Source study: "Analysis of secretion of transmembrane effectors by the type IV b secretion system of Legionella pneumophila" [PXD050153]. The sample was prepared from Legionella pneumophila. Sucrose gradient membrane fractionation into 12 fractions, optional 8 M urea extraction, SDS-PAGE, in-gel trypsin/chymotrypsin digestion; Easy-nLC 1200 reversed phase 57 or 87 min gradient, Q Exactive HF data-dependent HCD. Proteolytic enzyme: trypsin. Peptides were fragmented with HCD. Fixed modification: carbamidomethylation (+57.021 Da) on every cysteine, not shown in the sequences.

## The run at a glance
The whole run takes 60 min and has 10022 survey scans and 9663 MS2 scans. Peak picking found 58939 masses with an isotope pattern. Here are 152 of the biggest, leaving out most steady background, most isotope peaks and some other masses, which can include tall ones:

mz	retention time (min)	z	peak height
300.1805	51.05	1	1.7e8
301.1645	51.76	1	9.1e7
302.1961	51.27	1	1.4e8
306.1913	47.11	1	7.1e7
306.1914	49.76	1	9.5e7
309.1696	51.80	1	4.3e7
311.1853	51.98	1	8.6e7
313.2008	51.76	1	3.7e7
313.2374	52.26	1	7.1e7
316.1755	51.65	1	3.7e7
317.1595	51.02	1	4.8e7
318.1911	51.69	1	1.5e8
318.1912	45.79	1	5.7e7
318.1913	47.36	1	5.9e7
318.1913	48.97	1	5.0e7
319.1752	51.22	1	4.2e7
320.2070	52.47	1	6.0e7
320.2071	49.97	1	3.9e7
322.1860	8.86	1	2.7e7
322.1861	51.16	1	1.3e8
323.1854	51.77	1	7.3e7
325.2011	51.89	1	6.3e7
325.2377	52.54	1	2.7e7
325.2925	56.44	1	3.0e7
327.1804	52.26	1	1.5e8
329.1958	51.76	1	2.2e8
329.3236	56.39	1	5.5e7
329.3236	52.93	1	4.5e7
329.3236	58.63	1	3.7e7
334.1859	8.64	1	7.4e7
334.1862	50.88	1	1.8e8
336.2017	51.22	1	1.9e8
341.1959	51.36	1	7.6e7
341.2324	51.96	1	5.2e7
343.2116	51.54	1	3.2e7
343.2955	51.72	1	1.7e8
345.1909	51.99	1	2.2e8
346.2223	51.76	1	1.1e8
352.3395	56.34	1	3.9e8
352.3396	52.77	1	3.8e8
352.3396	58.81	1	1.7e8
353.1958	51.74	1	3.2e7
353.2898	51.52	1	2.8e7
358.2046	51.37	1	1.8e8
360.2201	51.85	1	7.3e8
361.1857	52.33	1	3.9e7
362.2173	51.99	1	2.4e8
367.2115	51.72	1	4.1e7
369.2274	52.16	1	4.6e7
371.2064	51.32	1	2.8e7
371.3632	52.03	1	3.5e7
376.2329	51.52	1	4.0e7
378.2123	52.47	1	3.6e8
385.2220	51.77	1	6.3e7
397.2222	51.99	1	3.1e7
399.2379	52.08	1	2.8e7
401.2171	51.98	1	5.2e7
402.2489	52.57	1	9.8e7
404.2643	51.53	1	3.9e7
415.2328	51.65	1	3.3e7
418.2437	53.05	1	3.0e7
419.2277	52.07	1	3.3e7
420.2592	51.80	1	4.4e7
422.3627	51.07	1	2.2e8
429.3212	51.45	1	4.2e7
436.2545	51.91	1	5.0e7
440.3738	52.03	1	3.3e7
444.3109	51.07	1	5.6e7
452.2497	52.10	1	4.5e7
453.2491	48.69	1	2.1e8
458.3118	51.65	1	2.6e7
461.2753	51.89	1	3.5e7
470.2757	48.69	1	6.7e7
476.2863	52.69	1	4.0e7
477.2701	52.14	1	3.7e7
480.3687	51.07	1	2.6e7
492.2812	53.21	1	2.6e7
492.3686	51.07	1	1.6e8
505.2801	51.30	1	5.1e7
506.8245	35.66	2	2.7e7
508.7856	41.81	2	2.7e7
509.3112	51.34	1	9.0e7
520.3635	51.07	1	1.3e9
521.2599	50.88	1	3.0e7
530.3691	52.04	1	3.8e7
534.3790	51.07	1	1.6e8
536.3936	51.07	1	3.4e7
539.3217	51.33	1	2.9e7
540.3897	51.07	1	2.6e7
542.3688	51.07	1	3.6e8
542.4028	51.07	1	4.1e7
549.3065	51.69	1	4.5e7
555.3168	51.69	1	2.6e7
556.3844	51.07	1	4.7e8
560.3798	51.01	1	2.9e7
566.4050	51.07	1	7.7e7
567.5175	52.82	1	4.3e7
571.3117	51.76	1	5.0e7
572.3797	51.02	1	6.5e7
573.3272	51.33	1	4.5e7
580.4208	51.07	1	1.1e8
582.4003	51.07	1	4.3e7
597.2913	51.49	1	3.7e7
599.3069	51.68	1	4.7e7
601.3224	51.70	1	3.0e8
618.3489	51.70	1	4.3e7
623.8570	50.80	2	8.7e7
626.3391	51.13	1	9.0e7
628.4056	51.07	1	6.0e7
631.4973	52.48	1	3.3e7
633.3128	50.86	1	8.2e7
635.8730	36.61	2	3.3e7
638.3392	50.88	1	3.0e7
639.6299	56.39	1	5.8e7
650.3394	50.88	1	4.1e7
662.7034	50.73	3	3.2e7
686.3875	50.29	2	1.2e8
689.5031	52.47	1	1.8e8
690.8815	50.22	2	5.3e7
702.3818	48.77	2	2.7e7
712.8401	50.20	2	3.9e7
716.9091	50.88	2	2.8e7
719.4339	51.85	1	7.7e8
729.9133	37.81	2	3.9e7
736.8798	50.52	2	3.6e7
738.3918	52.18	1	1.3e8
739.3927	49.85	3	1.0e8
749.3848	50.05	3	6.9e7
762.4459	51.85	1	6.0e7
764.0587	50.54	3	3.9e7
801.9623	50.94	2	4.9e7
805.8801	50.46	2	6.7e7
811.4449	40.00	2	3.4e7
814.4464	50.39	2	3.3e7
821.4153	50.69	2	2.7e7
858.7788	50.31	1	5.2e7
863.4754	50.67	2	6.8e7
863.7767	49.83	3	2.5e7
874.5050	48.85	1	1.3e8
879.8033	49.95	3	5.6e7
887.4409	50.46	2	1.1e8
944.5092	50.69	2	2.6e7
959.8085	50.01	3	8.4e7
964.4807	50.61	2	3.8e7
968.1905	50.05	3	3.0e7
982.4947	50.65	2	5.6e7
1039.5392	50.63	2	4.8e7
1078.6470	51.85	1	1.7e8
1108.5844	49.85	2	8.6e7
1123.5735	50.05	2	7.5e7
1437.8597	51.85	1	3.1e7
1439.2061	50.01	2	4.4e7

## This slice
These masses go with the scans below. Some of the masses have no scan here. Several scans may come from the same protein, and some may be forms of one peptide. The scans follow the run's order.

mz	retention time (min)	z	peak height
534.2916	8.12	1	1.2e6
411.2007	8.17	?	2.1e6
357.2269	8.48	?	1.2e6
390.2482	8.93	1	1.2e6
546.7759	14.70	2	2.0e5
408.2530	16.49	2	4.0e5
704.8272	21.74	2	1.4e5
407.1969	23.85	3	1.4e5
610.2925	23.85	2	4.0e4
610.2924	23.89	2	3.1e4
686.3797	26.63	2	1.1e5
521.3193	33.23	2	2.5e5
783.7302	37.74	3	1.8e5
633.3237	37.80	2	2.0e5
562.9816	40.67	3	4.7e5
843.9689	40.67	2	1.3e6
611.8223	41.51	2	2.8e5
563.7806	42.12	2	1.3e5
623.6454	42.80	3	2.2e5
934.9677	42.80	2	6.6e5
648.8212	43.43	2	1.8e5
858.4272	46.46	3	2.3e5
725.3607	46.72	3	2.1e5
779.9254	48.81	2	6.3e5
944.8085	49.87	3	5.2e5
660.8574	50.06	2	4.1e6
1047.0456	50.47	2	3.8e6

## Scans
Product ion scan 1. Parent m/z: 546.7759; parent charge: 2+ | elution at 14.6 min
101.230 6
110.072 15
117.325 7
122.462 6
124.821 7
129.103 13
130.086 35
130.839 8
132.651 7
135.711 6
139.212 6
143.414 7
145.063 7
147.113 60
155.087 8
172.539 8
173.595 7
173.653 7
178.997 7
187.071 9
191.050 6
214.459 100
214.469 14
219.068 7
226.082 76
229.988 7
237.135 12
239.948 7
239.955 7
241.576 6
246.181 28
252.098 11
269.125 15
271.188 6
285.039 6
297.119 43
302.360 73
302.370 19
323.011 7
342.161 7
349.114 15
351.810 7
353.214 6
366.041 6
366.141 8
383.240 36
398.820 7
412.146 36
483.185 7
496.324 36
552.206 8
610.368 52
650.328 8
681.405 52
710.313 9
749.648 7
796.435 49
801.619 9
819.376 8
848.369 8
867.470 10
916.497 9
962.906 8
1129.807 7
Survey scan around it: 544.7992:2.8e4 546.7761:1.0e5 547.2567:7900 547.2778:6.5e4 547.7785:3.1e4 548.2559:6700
Assignments:
226.082: b2
147.113: y1
610.368: y5
681.405: y6
796.435: y7
297.119: b3
383.240: y3
496.324: y4
412.146: b4
130.086: y1-17
246.181: y2
110.072: immonium H
269.125: a3
129.103: y1-18
237.135: int HV
867.470: y8
710.313: b7
187.071: int AD
483.185: b5
Best candidate: (-17.03)-QNADANLHVK
Estimated probability: 99%

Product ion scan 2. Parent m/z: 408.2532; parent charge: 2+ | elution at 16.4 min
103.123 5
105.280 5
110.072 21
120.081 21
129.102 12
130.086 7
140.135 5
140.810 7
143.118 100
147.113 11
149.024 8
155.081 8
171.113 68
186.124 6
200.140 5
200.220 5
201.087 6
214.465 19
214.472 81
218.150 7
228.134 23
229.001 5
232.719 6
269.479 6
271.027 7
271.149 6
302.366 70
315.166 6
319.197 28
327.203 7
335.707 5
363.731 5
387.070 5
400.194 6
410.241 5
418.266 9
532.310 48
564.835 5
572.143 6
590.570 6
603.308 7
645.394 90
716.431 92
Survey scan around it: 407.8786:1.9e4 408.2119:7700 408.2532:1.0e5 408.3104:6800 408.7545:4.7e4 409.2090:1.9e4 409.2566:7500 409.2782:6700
Assignments:
143.118: a2
716.431: y8
645.394: y7
171.113: b2
532.310: y6
129.102: y1-18
147.113: y1
218.150: y2
130.086: y1-17
315.166: y4-17
200.140: y2-18
Best candidate: VALVTGGAK
Estimated probability: 85%

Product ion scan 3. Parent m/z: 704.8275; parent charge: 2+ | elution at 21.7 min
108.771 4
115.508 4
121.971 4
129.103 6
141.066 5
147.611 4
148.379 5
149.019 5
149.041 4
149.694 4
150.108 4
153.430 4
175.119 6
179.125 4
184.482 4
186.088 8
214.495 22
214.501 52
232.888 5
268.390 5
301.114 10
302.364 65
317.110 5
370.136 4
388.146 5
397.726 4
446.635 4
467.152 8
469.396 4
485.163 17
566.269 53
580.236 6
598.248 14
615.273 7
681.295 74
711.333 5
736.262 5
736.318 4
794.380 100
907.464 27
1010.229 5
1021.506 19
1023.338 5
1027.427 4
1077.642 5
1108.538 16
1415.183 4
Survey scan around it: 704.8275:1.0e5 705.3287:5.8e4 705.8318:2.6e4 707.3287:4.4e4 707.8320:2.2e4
Assignments:
794.380: y7
681.295: y6
566.269: y5
907.464: y8
1021.506: y9
485.163: b6-17
1108.538: y10
598.248: b7-17
301.114: b4
186.088: b3
615.273: b7
175.119: y1
388.146: b5
711.333: b8-17
317.110: int DSN
370.136: b5-18
Best candidate: GGADSNLIDGGYNR
Estimated probability: 99%

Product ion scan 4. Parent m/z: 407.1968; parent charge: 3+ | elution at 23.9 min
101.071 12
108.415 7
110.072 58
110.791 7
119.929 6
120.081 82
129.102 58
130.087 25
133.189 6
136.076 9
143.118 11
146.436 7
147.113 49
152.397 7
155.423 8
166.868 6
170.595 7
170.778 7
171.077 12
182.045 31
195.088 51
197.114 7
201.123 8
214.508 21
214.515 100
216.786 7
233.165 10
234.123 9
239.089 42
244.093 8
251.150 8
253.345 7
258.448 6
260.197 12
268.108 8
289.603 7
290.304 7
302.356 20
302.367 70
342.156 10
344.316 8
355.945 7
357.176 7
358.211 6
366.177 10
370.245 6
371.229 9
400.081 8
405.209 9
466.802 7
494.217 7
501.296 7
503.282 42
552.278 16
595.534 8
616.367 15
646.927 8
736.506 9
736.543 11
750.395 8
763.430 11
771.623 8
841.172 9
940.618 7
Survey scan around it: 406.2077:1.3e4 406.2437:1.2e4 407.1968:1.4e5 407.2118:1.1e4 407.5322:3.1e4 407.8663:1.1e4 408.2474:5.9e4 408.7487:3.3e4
Assignments:
120.081: immonium F
129.102: y1-18
110.072: immonium H
147.113: y1
503.282: y4
130.087: y1-17
616.367: y5
101.071: immonium Q
260.197: y2
763.430: y6
342.156: int GHF
371.229: y3-17
357.176: int IDQ
370.245: y3-18
Best candidate: DM(+15.99)GHFIDQIK
Estimated probability: 99%

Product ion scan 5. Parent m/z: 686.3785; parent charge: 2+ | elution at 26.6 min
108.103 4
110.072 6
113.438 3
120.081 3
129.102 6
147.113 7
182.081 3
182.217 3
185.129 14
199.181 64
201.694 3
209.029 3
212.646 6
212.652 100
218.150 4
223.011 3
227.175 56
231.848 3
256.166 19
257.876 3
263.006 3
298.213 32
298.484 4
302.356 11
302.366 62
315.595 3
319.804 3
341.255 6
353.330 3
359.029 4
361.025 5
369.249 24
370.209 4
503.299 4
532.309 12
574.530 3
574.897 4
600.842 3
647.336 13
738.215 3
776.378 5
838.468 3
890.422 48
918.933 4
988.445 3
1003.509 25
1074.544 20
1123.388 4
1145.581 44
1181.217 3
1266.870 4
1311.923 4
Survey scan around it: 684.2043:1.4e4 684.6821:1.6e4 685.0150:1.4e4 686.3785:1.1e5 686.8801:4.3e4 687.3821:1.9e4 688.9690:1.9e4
Assignments:
199.181: a2
227.175: b2
890.422: y8
1145.581: y11
298.213: b3
1003.509: y9
369.249: b4
1074.544: y10
256.166: int LAA
185.129: int LA
647.336: y6
532.309: y5
147.113: y1
341.255: a4
129.102: y1-18
776.378: y7
370.209: int AAIN
218.150: y2
Best candidate: ILAAINEDSNLAK
Estimated probability: 99%

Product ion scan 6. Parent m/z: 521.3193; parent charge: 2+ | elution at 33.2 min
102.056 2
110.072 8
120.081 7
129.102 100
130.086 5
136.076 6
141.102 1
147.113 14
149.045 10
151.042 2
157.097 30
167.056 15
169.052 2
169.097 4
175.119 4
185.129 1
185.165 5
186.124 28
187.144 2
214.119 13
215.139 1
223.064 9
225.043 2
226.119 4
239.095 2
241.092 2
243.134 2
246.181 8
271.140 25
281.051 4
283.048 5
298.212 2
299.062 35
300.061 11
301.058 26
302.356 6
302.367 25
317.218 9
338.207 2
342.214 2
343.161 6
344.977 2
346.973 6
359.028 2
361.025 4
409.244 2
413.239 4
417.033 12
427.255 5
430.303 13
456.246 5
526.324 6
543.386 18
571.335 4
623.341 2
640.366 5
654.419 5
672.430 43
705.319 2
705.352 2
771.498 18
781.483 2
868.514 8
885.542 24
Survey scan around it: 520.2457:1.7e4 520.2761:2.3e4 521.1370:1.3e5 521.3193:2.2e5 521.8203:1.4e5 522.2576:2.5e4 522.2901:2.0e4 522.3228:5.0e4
Assignments:
129.102: a2
672.430: y6
157.097: b2
186.124: int VN-28
271.140: b3
885.542: y8
543.386: y5
771.498: y7
147.113: y1
214.119: int VN
430.303: y4
317.218: y3
246.181: y2
868.514: y8-17
343.161: int NVE
427.255: int EILA
130.086: y1-17
456.246: int NVEI
654.419: y6-18
243.134: int EI
298.212: int ILA
102.056: immonium E
185.129: int LA
215.139: int EI-28
Best candidate: GVNVEILAVK
Estimated probability: 99%

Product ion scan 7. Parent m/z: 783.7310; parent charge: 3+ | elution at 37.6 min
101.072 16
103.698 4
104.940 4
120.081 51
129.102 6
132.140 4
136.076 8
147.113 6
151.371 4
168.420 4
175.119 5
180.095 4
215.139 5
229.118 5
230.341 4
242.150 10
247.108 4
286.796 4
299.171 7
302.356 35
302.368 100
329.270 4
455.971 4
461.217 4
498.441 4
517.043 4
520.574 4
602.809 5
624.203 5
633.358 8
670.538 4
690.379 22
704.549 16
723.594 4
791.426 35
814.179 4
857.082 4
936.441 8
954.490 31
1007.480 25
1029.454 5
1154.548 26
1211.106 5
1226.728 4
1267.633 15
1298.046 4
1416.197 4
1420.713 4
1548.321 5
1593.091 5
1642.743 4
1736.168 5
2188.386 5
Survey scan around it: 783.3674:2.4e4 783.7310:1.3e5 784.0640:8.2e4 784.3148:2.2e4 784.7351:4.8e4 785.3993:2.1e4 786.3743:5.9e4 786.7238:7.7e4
Assignments:
120.081: immonium F
791.426: y9
954.490: y10
1154.548: b10
1007.480: b9
690.379: y8
101.072: immonium Q
1267.633: b11
242.150: int LQ
136.076: immonium Y
936.441: b8
633.358: y7
147.113: y1
129.102: y1-18
229.118: b2
Best candidate: VELNHDDIAFLQYTGGTTGVAK
Estimated probability: 90%

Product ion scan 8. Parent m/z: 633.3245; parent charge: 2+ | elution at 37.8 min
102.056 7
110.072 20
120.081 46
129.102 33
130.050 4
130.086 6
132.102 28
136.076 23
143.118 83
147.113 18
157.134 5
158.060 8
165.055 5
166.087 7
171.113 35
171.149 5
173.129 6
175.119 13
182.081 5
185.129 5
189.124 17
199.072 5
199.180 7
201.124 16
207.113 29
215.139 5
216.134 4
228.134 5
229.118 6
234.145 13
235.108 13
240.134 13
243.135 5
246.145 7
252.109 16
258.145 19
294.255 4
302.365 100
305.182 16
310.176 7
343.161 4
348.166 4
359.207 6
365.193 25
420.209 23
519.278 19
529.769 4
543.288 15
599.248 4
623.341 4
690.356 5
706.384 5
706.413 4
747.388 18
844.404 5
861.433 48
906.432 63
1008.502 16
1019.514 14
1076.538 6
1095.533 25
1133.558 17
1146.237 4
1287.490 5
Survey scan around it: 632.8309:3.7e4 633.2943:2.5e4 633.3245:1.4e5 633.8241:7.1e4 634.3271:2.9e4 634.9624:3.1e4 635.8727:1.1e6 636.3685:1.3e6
Assignments:
143.118: a2
861.433: y8
120.081: immonium F
171.113: b2
129.102: y1-18
207.113: int SF-28
1095.533: y10
365.193: y7-18^2+
420.209: y4
258.145: b3
519.278: y5
147.113: y1
747.388: y7
201.124: int LS
1008.502: y9
305.182: y3
235.108: int SF
234.145: y2
240.134: b3-18
173.129: int LS-28
229.118: int DL
130.086: y1-17
844.404: y8-17
343.161: int NDL
216.134: y2-18
Best candidate: GLSFNDLVDASK
Estimated probability: 99%

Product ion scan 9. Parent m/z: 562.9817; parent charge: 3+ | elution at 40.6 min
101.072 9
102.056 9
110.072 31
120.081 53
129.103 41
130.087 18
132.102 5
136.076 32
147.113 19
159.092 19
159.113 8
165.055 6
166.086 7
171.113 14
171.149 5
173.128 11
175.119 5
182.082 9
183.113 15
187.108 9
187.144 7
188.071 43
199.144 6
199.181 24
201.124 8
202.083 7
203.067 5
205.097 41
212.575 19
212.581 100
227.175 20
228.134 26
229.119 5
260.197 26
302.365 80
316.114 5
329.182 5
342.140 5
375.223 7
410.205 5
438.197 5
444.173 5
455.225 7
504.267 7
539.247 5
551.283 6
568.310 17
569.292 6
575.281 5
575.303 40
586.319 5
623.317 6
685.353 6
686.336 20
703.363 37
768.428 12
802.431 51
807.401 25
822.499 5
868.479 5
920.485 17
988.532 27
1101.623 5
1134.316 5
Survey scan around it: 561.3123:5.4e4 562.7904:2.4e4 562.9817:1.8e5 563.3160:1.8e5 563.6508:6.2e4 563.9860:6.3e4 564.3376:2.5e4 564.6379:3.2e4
Assignments:
802.431: y7
129.103: y1-18
575.303: y5
703.363: y6
988.532: y9
228.134: b2
260.197: y2
686.336: y6-17
147.113: y1
130.087: y1-17
568.310: b6-18
768.428: b8-18
102.056: immonium E
101.072: immonium Q
375.223: y3
504.267: y4
455.225: b5-18
569.292: b6-17
685.353: y6-18
868.479: b9-17
316.114: int AED
1101.623: y10
586.319: b6
444.173: int QAED
Best candidate: LNSGTIISVVQAEDLK
Estimated probability: 99%

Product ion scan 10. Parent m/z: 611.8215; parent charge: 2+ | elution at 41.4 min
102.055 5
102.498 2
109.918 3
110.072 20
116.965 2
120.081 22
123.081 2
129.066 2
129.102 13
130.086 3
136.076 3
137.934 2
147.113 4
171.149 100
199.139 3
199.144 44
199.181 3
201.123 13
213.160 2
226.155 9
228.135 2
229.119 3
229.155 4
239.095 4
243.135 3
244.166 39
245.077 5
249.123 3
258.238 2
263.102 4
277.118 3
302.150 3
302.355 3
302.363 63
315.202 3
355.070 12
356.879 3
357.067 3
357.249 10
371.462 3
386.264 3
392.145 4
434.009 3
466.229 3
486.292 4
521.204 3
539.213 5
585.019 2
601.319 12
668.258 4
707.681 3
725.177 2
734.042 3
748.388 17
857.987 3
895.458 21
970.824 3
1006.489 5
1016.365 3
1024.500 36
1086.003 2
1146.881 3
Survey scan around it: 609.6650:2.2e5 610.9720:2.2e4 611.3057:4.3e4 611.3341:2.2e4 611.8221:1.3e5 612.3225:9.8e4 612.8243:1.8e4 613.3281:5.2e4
Assignments:
171.149: a2
199.144: b2
244.166: y2
1024.500: y8
120.081: immonium F
895.458: y7
748.388: y6
129.102: y1-18
201.123: int VE-28
601.319: y5
357.249: y3
226.155: y2-18
1006.489: y8-18
245.077: int DE
102.055: immonium E
539.213: int EFFD
147.113: y1
263.102: int FD
486.292: y4
392.145: int FDE
229.119: int VE
130.086: y1-17
243.135: int EL
249.123: int EF-28
277.118: int EF
Best candidate: VVEFFDELPK
Estimated probability: 99%

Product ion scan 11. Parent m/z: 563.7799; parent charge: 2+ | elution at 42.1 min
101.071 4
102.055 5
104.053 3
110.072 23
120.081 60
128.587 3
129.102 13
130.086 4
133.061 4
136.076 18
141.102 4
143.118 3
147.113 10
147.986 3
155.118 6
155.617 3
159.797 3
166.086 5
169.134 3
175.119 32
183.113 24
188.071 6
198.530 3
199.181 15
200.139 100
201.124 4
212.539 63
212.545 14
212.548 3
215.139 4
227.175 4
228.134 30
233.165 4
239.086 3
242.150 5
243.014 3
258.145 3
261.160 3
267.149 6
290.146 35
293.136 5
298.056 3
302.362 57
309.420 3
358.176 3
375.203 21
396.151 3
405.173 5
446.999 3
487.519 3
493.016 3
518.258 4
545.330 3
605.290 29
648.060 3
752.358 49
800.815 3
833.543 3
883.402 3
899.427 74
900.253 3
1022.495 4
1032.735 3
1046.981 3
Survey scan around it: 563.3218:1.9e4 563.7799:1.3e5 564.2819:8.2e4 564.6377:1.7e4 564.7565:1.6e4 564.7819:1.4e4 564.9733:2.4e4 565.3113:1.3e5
Assignments:
200.139: a2
899.427: y7
120.081: immonium F
752.358: y6
290.146: y2
175.119: y1
228.134: b2
605.290: y5
183.113: int SL-18
375.203: b3
405.173: y3
518.258: y4
233.165: int LF-28
201.124: int SL
261.160: int LF
358.176: b3-17
Best candidate: NLFFSLDDR
Estimated probability: 99%

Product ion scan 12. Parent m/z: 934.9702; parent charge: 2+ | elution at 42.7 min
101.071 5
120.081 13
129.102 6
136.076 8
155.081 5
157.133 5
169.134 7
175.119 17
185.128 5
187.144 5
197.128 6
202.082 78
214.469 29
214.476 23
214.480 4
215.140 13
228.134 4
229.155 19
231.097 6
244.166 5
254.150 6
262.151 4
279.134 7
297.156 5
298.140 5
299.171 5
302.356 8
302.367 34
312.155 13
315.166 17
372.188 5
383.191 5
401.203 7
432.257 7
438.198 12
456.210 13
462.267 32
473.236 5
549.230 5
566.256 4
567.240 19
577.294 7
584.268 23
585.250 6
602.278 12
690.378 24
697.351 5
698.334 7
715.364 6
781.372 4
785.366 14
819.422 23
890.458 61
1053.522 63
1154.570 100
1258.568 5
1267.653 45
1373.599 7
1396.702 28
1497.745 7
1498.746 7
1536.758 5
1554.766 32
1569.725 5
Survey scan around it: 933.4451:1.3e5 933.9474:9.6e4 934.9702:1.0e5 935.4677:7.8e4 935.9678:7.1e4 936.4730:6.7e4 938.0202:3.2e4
Assignments:
1154.570: y10
202.082: b2
1053.522: y9
890.458: y8
1267.653: y11
1554.766: y14
462.267: y4
1396.702: y12
690.378: y6
819.422: y7
584.268: b6-18
175.119: y1
315.166: b3
456.210: b5-17
215.140: int IT
602.278: b6
136.076: immonium Y
577.294: y5
1498.746: y13 isotope
698.334: b7-17
401.203: int LGTE
1497.745: y13
715.364: b7
585.250: b6-17
231.097: int TE
197.128: int IT-18
473.236: b5
697.351: b7-18
298.140: b3-17
187.144: int IT-28
297.156: b3-18
1536.758: y14-18
372.188: b4
228.134: int NL
262.151: y2
Best candidate: SNLGTEITYAELDSLSR
Estimated probability: 99%

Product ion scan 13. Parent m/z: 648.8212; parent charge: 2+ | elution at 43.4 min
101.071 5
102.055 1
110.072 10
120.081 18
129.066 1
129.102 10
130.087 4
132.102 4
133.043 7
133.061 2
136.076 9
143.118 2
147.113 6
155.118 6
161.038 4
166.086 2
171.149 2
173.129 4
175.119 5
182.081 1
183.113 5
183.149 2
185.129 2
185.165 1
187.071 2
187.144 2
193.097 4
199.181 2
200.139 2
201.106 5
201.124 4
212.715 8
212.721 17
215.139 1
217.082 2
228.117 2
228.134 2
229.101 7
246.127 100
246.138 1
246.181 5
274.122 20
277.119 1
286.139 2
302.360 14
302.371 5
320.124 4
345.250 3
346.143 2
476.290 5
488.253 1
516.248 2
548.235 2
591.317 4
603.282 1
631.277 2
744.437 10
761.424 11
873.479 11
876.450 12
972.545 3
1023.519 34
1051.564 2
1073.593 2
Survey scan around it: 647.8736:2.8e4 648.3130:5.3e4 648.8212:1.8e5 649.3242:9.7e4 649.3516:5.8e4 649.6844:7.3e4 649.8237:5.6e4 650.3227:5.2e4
Assignments:
246.127: a2
1023.519: y9
274.122: b2
120.081: immonium F
876.450: y8
761.424: y7
129.102: y1-18
133.043: a1
147.113: y1
476.290: y4
246.181: y2
591.317: y5
130.087: y1-17
320.124: int FDG
345.250: y3
286.139: int DGI
346.143: int DMV
Best candidate: CIFDGIDMVVK
Estimated probability: 99%

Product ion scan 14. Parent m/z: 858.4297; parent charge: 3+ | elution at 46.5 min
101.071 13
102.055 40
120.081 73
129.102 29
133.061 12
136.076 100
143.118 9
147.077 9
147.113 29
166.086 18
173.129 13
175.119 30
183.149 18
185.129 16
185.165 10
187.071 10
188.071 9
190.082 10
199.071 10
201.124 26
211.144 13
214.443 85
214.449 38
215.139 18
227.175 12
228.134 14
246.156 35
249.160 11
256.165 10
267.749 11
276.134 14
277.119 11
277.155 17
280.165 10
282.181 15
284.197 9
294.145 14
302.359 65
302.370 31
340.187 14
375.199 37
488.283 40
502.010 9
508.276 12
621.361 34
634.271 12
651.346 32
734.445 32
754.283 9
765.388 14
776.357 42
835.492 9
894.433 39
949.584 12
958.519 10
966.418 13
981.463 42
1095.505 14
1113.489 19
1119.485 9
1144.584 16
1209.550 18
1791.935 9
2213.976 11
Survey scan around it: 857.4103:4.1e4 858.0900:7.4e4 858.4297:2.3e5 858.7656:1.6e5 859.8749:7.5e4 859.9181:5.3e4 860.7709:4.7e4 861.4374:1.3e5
Assignments:
136.076: immonium Y
981.463: y8
488.283: y4
102.055: immonium E
894.433: y7
375.199: y3
246.156: y2
621.361: b6
734.445: b7
651.346: y5
175.119: y1
183.149: a2
1209.550: y10
282.181: int PAI
340.187: b3
765.388: y6
1095.505: y9
211.144: b2
508.276: b5
835.492: b8
Best candidate: LPEPAIITLSEEANNSENYIEAR
Estimated probability: 99%

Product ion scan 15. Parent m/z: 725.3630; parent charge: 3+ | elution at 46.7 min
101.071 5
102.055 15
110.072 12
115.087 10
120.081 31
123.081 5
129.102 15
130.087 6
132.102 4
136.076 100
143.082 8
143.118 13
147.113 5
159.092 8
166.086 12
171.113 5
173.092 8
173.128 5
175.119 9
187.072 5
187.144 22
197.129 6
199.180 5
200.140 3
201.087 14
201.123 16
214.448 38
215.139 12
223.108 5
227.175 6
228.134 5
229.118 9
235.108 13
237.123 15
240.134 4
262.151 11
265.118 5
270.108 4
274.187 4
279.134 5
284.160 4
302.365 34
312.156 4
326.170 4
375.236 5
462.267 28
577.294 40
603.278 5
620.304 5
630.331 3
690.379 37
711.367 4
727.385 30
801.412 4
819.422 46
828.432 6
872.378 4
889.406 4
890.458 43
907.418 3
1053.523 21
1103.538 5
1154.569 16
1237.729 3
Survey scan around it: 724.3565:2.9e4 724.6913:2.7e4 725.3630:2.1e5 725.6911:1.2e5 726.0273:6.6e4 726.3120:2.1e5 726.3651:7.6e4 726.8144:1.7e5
Relative to scan 12, this peptide measures about 305.14 Da heavier. The peaks in common include that scan's y2, y4, y5, y6, y7, y8, y9 and y10. Shifted by that mass: that scan's b3 to 620.304 (b6 here), b6 to 907.418 (b9 here).
Assignments:
136.076: immonium Y
819.422: y7
890.458: y8
577.294: y5
690.379: y6
462.267: y4
187.144: int IT-28
1053.523: y9
201.123: int SL
1154.569: y10
102.055: immonium E
237.123: int TY-28
201.087: int AE
235.108: int AY
143.118: int LG-28
215.139: int IT
262.151: y2
115.087: a2
229.118: int LD
175.119: y1
143.082: b2
173.092: int AE-28
197.129: int IT-18
173.128: int SL-28
1103.538: b11-18
265.118: int TY
375.236: y3
171.113: int LG
620.304: b6
228.134: int NL
603.278: b6-17
801.412: y7-18
889.406: b9-18
200.140: int NL-28
907.418: b9
Best candidate: AAYSNLGTEITYAELDSLSR
Estimated probability: 99%

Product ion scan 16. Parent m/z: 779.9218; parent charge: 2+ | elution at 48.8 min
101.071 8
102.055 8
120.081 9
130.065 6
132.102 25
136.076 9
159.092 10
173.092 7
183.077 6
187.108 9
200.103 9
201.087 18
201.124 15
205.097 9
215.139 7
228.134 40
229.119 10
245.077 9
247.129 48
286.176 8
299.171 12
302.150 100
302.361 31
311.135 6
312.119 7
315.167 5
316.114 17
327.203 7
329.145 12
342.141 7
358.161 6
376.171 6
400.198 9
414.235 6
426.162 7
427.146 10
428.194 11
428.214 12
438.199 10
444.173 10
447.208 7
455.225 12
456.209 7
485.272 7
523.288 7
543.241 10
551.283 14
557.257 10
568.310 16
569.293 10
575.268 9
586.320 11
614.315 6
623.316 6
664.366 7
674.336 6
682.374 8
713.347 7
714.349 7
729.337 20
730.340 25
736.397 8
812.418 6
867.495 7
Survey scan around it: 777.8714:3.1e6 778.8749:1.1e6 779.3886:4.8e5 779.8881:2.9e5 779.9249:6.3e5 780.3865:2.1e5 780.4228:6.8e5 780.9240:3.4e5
Against scan 9, this peptide measures about 128.09 Da lighter. Shared peaks include that scan's b2 and b6. Moved by the same mass: scan 9's y2 to 132.102 (y1 here), y3 to 247.129 (y2 here), y4 to 376.171 (y3 here), y5 to 447.208 (y4 here), y6 to 575.268 (y5 here).
Assignments:
247.129: y2
228.134: b2
132.102: y1
316.114: int AED
568.310: b6-18
428.214: int VQAE
299.171: int VQA
329.145: int QAE
455.225: b5-18
586.320: b6
229.119: y2-18
557.257: y5-18
569.293: b6-17
444.173: int QAED
575.268: y5
286.176: int SVV
682.374: b7-17
101.071: immonium Q
102.055: immonium E
867.495: b9-18
327.203: int VVQ
447.208: y4
456.209: b5-17
358.161: y3-18
674.336: y6
414.235: int SVVQ
311.135: int QAE-18
376.171: y3
315.167: b3
Best candidate: LNSGTIISVVQAEDL
Estimated probability: 99%

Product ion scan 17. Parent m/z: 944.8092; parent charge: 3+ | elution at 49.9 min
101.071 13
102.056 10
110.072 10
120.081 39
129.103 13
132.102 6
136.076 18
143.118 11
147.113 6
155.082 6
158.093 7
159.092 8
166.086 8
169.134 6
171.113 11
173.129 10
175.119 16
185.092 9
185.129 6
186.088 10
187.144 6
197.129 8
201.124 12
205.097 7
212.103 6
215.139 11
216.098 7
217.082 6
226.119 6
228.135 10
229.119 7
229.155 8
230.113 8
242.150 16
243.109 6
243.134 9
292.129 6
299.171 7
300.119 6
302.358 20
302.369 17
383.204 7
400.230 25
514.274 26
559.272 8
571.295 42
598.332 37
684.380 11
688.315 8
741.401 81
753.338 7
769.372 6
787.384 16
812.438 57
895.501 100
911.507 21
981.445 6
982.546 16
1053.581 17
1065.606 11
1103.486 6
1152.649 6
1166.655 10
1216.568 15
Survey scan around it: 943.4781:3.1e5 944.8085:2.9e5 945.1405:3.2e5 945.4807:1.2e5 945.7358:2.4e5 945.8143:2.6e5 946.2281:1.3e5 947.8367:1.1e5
Assignments:
741.401: y7
812.438: y8
571.295: y5
120.081: immonium F
514.274: y4
400.230: y3
911.507: y9
1053.581: y11
982.546: y10
787.384: b7
175.119: y1
242.150: int VAA
1216.568: b11
101.071: immonium Q
201.124: b2
684.380: y6
171.113: int VA
143.118: int VA-28
173.129: a2
102.056: immonium E
228.135: int VAG
559.272: b5
230.113: int TQ
688.315: b6
299.171: int AVAG
229.119: int EV
383.204: y3-17
158.093: y1-17
212.103: int NP
217.082: int SE
226.119: int PQ
1152.649: y12
769.372: b7-18
1103.486: b10
Best candidate: LSTQEEVSNDLFTSEVAAVAGIGNPQR
Estimated probability: 99%

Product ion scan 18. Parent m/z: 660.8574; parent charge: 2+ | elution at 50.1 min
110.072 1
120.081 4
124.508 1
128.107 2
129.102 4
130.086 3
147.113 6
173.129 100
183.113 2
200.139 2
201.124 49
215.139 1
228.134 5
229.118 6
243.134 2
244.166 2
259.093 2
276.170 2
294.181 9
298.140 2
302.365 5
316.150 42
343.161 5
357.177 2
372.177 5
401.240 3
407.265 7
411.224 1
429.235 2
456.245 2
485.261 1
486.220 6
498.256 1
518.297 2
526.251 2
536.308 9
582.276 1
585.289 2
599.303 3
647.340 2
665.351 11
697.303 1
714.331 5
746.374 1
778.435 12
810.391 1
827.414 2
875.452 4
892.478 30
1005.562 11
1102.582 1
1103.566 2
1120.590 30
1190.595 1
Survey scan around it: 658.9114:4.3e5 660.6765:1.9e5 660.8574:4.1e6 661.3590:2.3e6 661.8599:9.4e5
Assignments:
173.129: a2
201.124: b2
316.150: b3
1120.590: y9
892.478: y7
778.435: y6
1005.562: y8
665.351: y5
536.308: y4
294.181: y2
407.265: y3
147.113: y1
229.118: int LD
486.220: int NLEE
343.161: int DIN
228.134: int IN
372.177: int LEE
120.081: immonium F
129.102: y1-18
875.452: y7-17
130.086: y1-17
401.240: a4
647.340: y5-18
456.245: int LDIN
357.177: int NLE
298.140: b3-18
518.297: y4-18
526.251: b5-17
243.134: int LE
183.113: b2-18
259.093: int EE
429.235: b4
276.170: y2-18
200.139: int IN-28
1103.566: y9-17
485.261: int LEEL
1102.582: y9-18
411.224: b4-18
215.139: int LE-28
Best candidate: SLDINLEELFK
Estimated probability: 99%

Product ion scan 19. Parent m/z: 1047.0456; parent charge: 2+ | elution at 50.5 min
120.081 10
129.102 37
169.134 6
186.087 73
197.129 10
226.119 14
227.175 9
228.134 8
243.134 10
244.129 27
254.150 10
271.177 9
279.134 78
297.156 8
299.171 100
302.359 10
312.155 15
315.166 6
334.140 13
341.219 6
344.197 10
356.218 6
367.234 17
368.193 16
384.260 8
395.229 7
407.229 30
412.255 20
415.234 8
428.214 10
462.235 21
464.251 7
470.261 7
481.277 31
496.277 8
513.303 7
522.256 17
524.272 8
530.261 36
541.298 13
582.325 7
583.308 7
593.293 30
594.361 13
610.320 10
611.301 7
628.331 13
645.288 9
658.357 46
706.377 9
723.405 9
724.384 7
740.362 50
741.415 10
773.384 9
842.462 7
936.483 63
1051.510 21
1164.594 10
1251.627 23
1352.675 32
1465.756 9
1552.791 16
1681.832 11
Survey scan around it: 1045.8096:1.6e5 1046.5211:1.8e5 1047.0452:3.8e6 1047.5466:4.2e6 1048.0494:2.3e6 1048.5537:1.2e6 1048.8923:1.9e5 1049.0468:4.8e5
Assignments:
299.171: b3
279.134: y2
186.087: b2
936.483: y8
740.362: y6
658.357: int PVFADK
530.261: int PVFAD
1352.675: y12
593.293: y5
407.229: y3
244.129: int DK
1251.627: y11
462.235: int FADK
1051.510: y9
412.255: b4
522.256: y4
1552.791: y14
312.155: int DPV
541.298: b5
334.140: int FAD
628.331: b6
1681.832: y15
610.320: b6-18
344.197: int PVF
741.415: b7
120.081: immonium F
197.129: int PV
1164.594: y10
243.134: int LE
723.405: b7-18
227.175: int LL
271.177: a3
1465.756: y13
384.260: a4
524.272: b5-17
228.134: int NL
415.234: int PVFA
842.462: b8
513.303: a5
470.261: int NLLE
395.229: b4-17
724.384: b7-17
611.301: b6-17
356.218: int LLE
169.134: int PV-28
315.166: int ADK
341.219: int NLL
Best candidate: ANLLESLTSLDPVFADKPY
Estimated probability: 99%

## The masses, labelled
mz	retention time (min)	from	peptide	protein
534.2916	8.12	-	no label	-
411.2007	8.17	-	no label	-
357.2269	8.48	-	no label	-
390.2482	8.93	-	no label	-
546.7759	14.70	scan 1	(-17.03)-QNADANLHVK	Uncharacterized protein (A0A0C9MJM3)
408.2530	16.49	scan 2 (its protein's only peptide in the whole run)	VALVTGGAK	Pteridine reductase (A0AAN5T0E7) (rests on one peptide)
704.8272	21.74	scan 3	GGADSNLIDGGYNR	Uncharacterized protein (A0A0C9MJM3)
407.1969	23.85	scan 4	DM(+15.99)GHFIDQIK	Long-chain-fatty-acid--CoA ligase (A0AAN5Q1R4)
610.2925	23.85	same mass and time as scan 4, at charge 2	DM(+15.99)GHFIDQIK	Long-chain-fatty-acid--CoA ligase (A0AAN5Q1R4)
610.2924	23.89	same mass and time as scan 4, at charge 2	DM(+15.99)GHFIDQIK	Long-chain-fatty-acid--CoA ligase (A0AAN5Q1R4)
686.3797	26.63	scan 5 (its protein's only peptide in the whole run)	ILAAINEDSNLAK	clpB (rests on one peptide)
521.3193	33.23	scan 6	GVNVEILAVK	sspA
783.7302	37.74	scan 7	VELNHDDIAFLQYTGGTTGVAK	Long-chain-fatty-acid--CoA ligase (A0AAN5Q1R4)
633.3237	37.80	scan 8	GLSFNDLVDASK	lpg0643
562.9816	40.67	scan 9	LNSGTIISVVQAEDLK	Uncharacterized protein (A0A0C9MJM3)
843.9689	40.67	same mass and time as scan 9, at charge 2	LNSGTIISVVQAEDLK	Uncharacterized protein (A0A0C9MJM3)
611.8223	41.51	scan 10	VVEFFDELPK	Long-chain-fatty-acid--CoA ligase (A0AAN5Q1R4)
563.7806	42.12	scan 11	NLFFSLDDR	ATP-binding cassette domain-containing protein (A0A128YXY1)
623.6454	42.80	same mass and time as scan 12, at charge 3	SNLGTEITYAELDSLSR	Long-chain-fatty-acid--CoA ligase (A0AAN5Q1R4)
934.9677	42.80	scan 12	SNLGTEITYAELDSLSR	Long-chain-fatty-acid--CoA ligase (A0AAN5Q1R4)
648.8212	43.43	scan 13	CIFDGIDMVVK	ATP-binding cassette domain-containing protein (A0A128YXY1)
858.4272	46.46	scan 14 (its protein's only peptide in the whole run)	LPEPAIITLSEEANNSENYIEAR	FkbM family methyltransferase (A0AAN5T2R8) (rests on one peptide)
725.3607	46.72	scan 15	AAYSNLGTEITYAELDSLSR	Long-chain-fatty-acid--CoA ligase (A0AAN5Q1R4)
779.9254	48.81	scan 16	LNSGTIISVVQAEDL	Uncharacterized protein (A0A0C9MJM3)
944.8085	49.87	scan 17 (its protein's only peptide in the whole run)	LSTQEEVSNDLFTSEVAAVAGIGNPQR	lpxK (rests on one peptide)
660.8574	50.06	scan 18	SLDINLEELFK	lpg0643
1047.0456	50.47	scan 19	ANLLESLTSLDPVFADKPY	sspA

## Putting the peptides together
- Scans 1, 3, 9 and 16: 4 peptides of Uncharacterized protein (C3928_07205, A0A0C9MJM3). These scans cover residues 58-81 and 91-106 of its 132 residues.
- Scans 4, 7, 10, 12 and 15: 5 peptides of Long-chain-fatty-acid--CoA ligase (JBK99_01930, A0AAN5Q1R4). These scans cover residues 40-59, 201-222, 287-296 and 530-539 of its 569 residues.
- Scans 6 and 19: 2 peptides of Stringent starvation protein A (sspA, Q5ZS17). These scans cover residues 32-41 and 127-145 of its 206 residues.
- Scans 8 and 18: 2 peptides of UPF0761 membrane protein lpg0643 (lpg0643, Q5ZXT8). These scans cover residues 303-314 and 395-405 of its 412 residues.
- Scans 11 and 13: 2 peptides of ATP-binding cassette domain-containing protein (ttg2A_1, A0A128YXY1). These scans cover residues 10-29 of its 265 residues.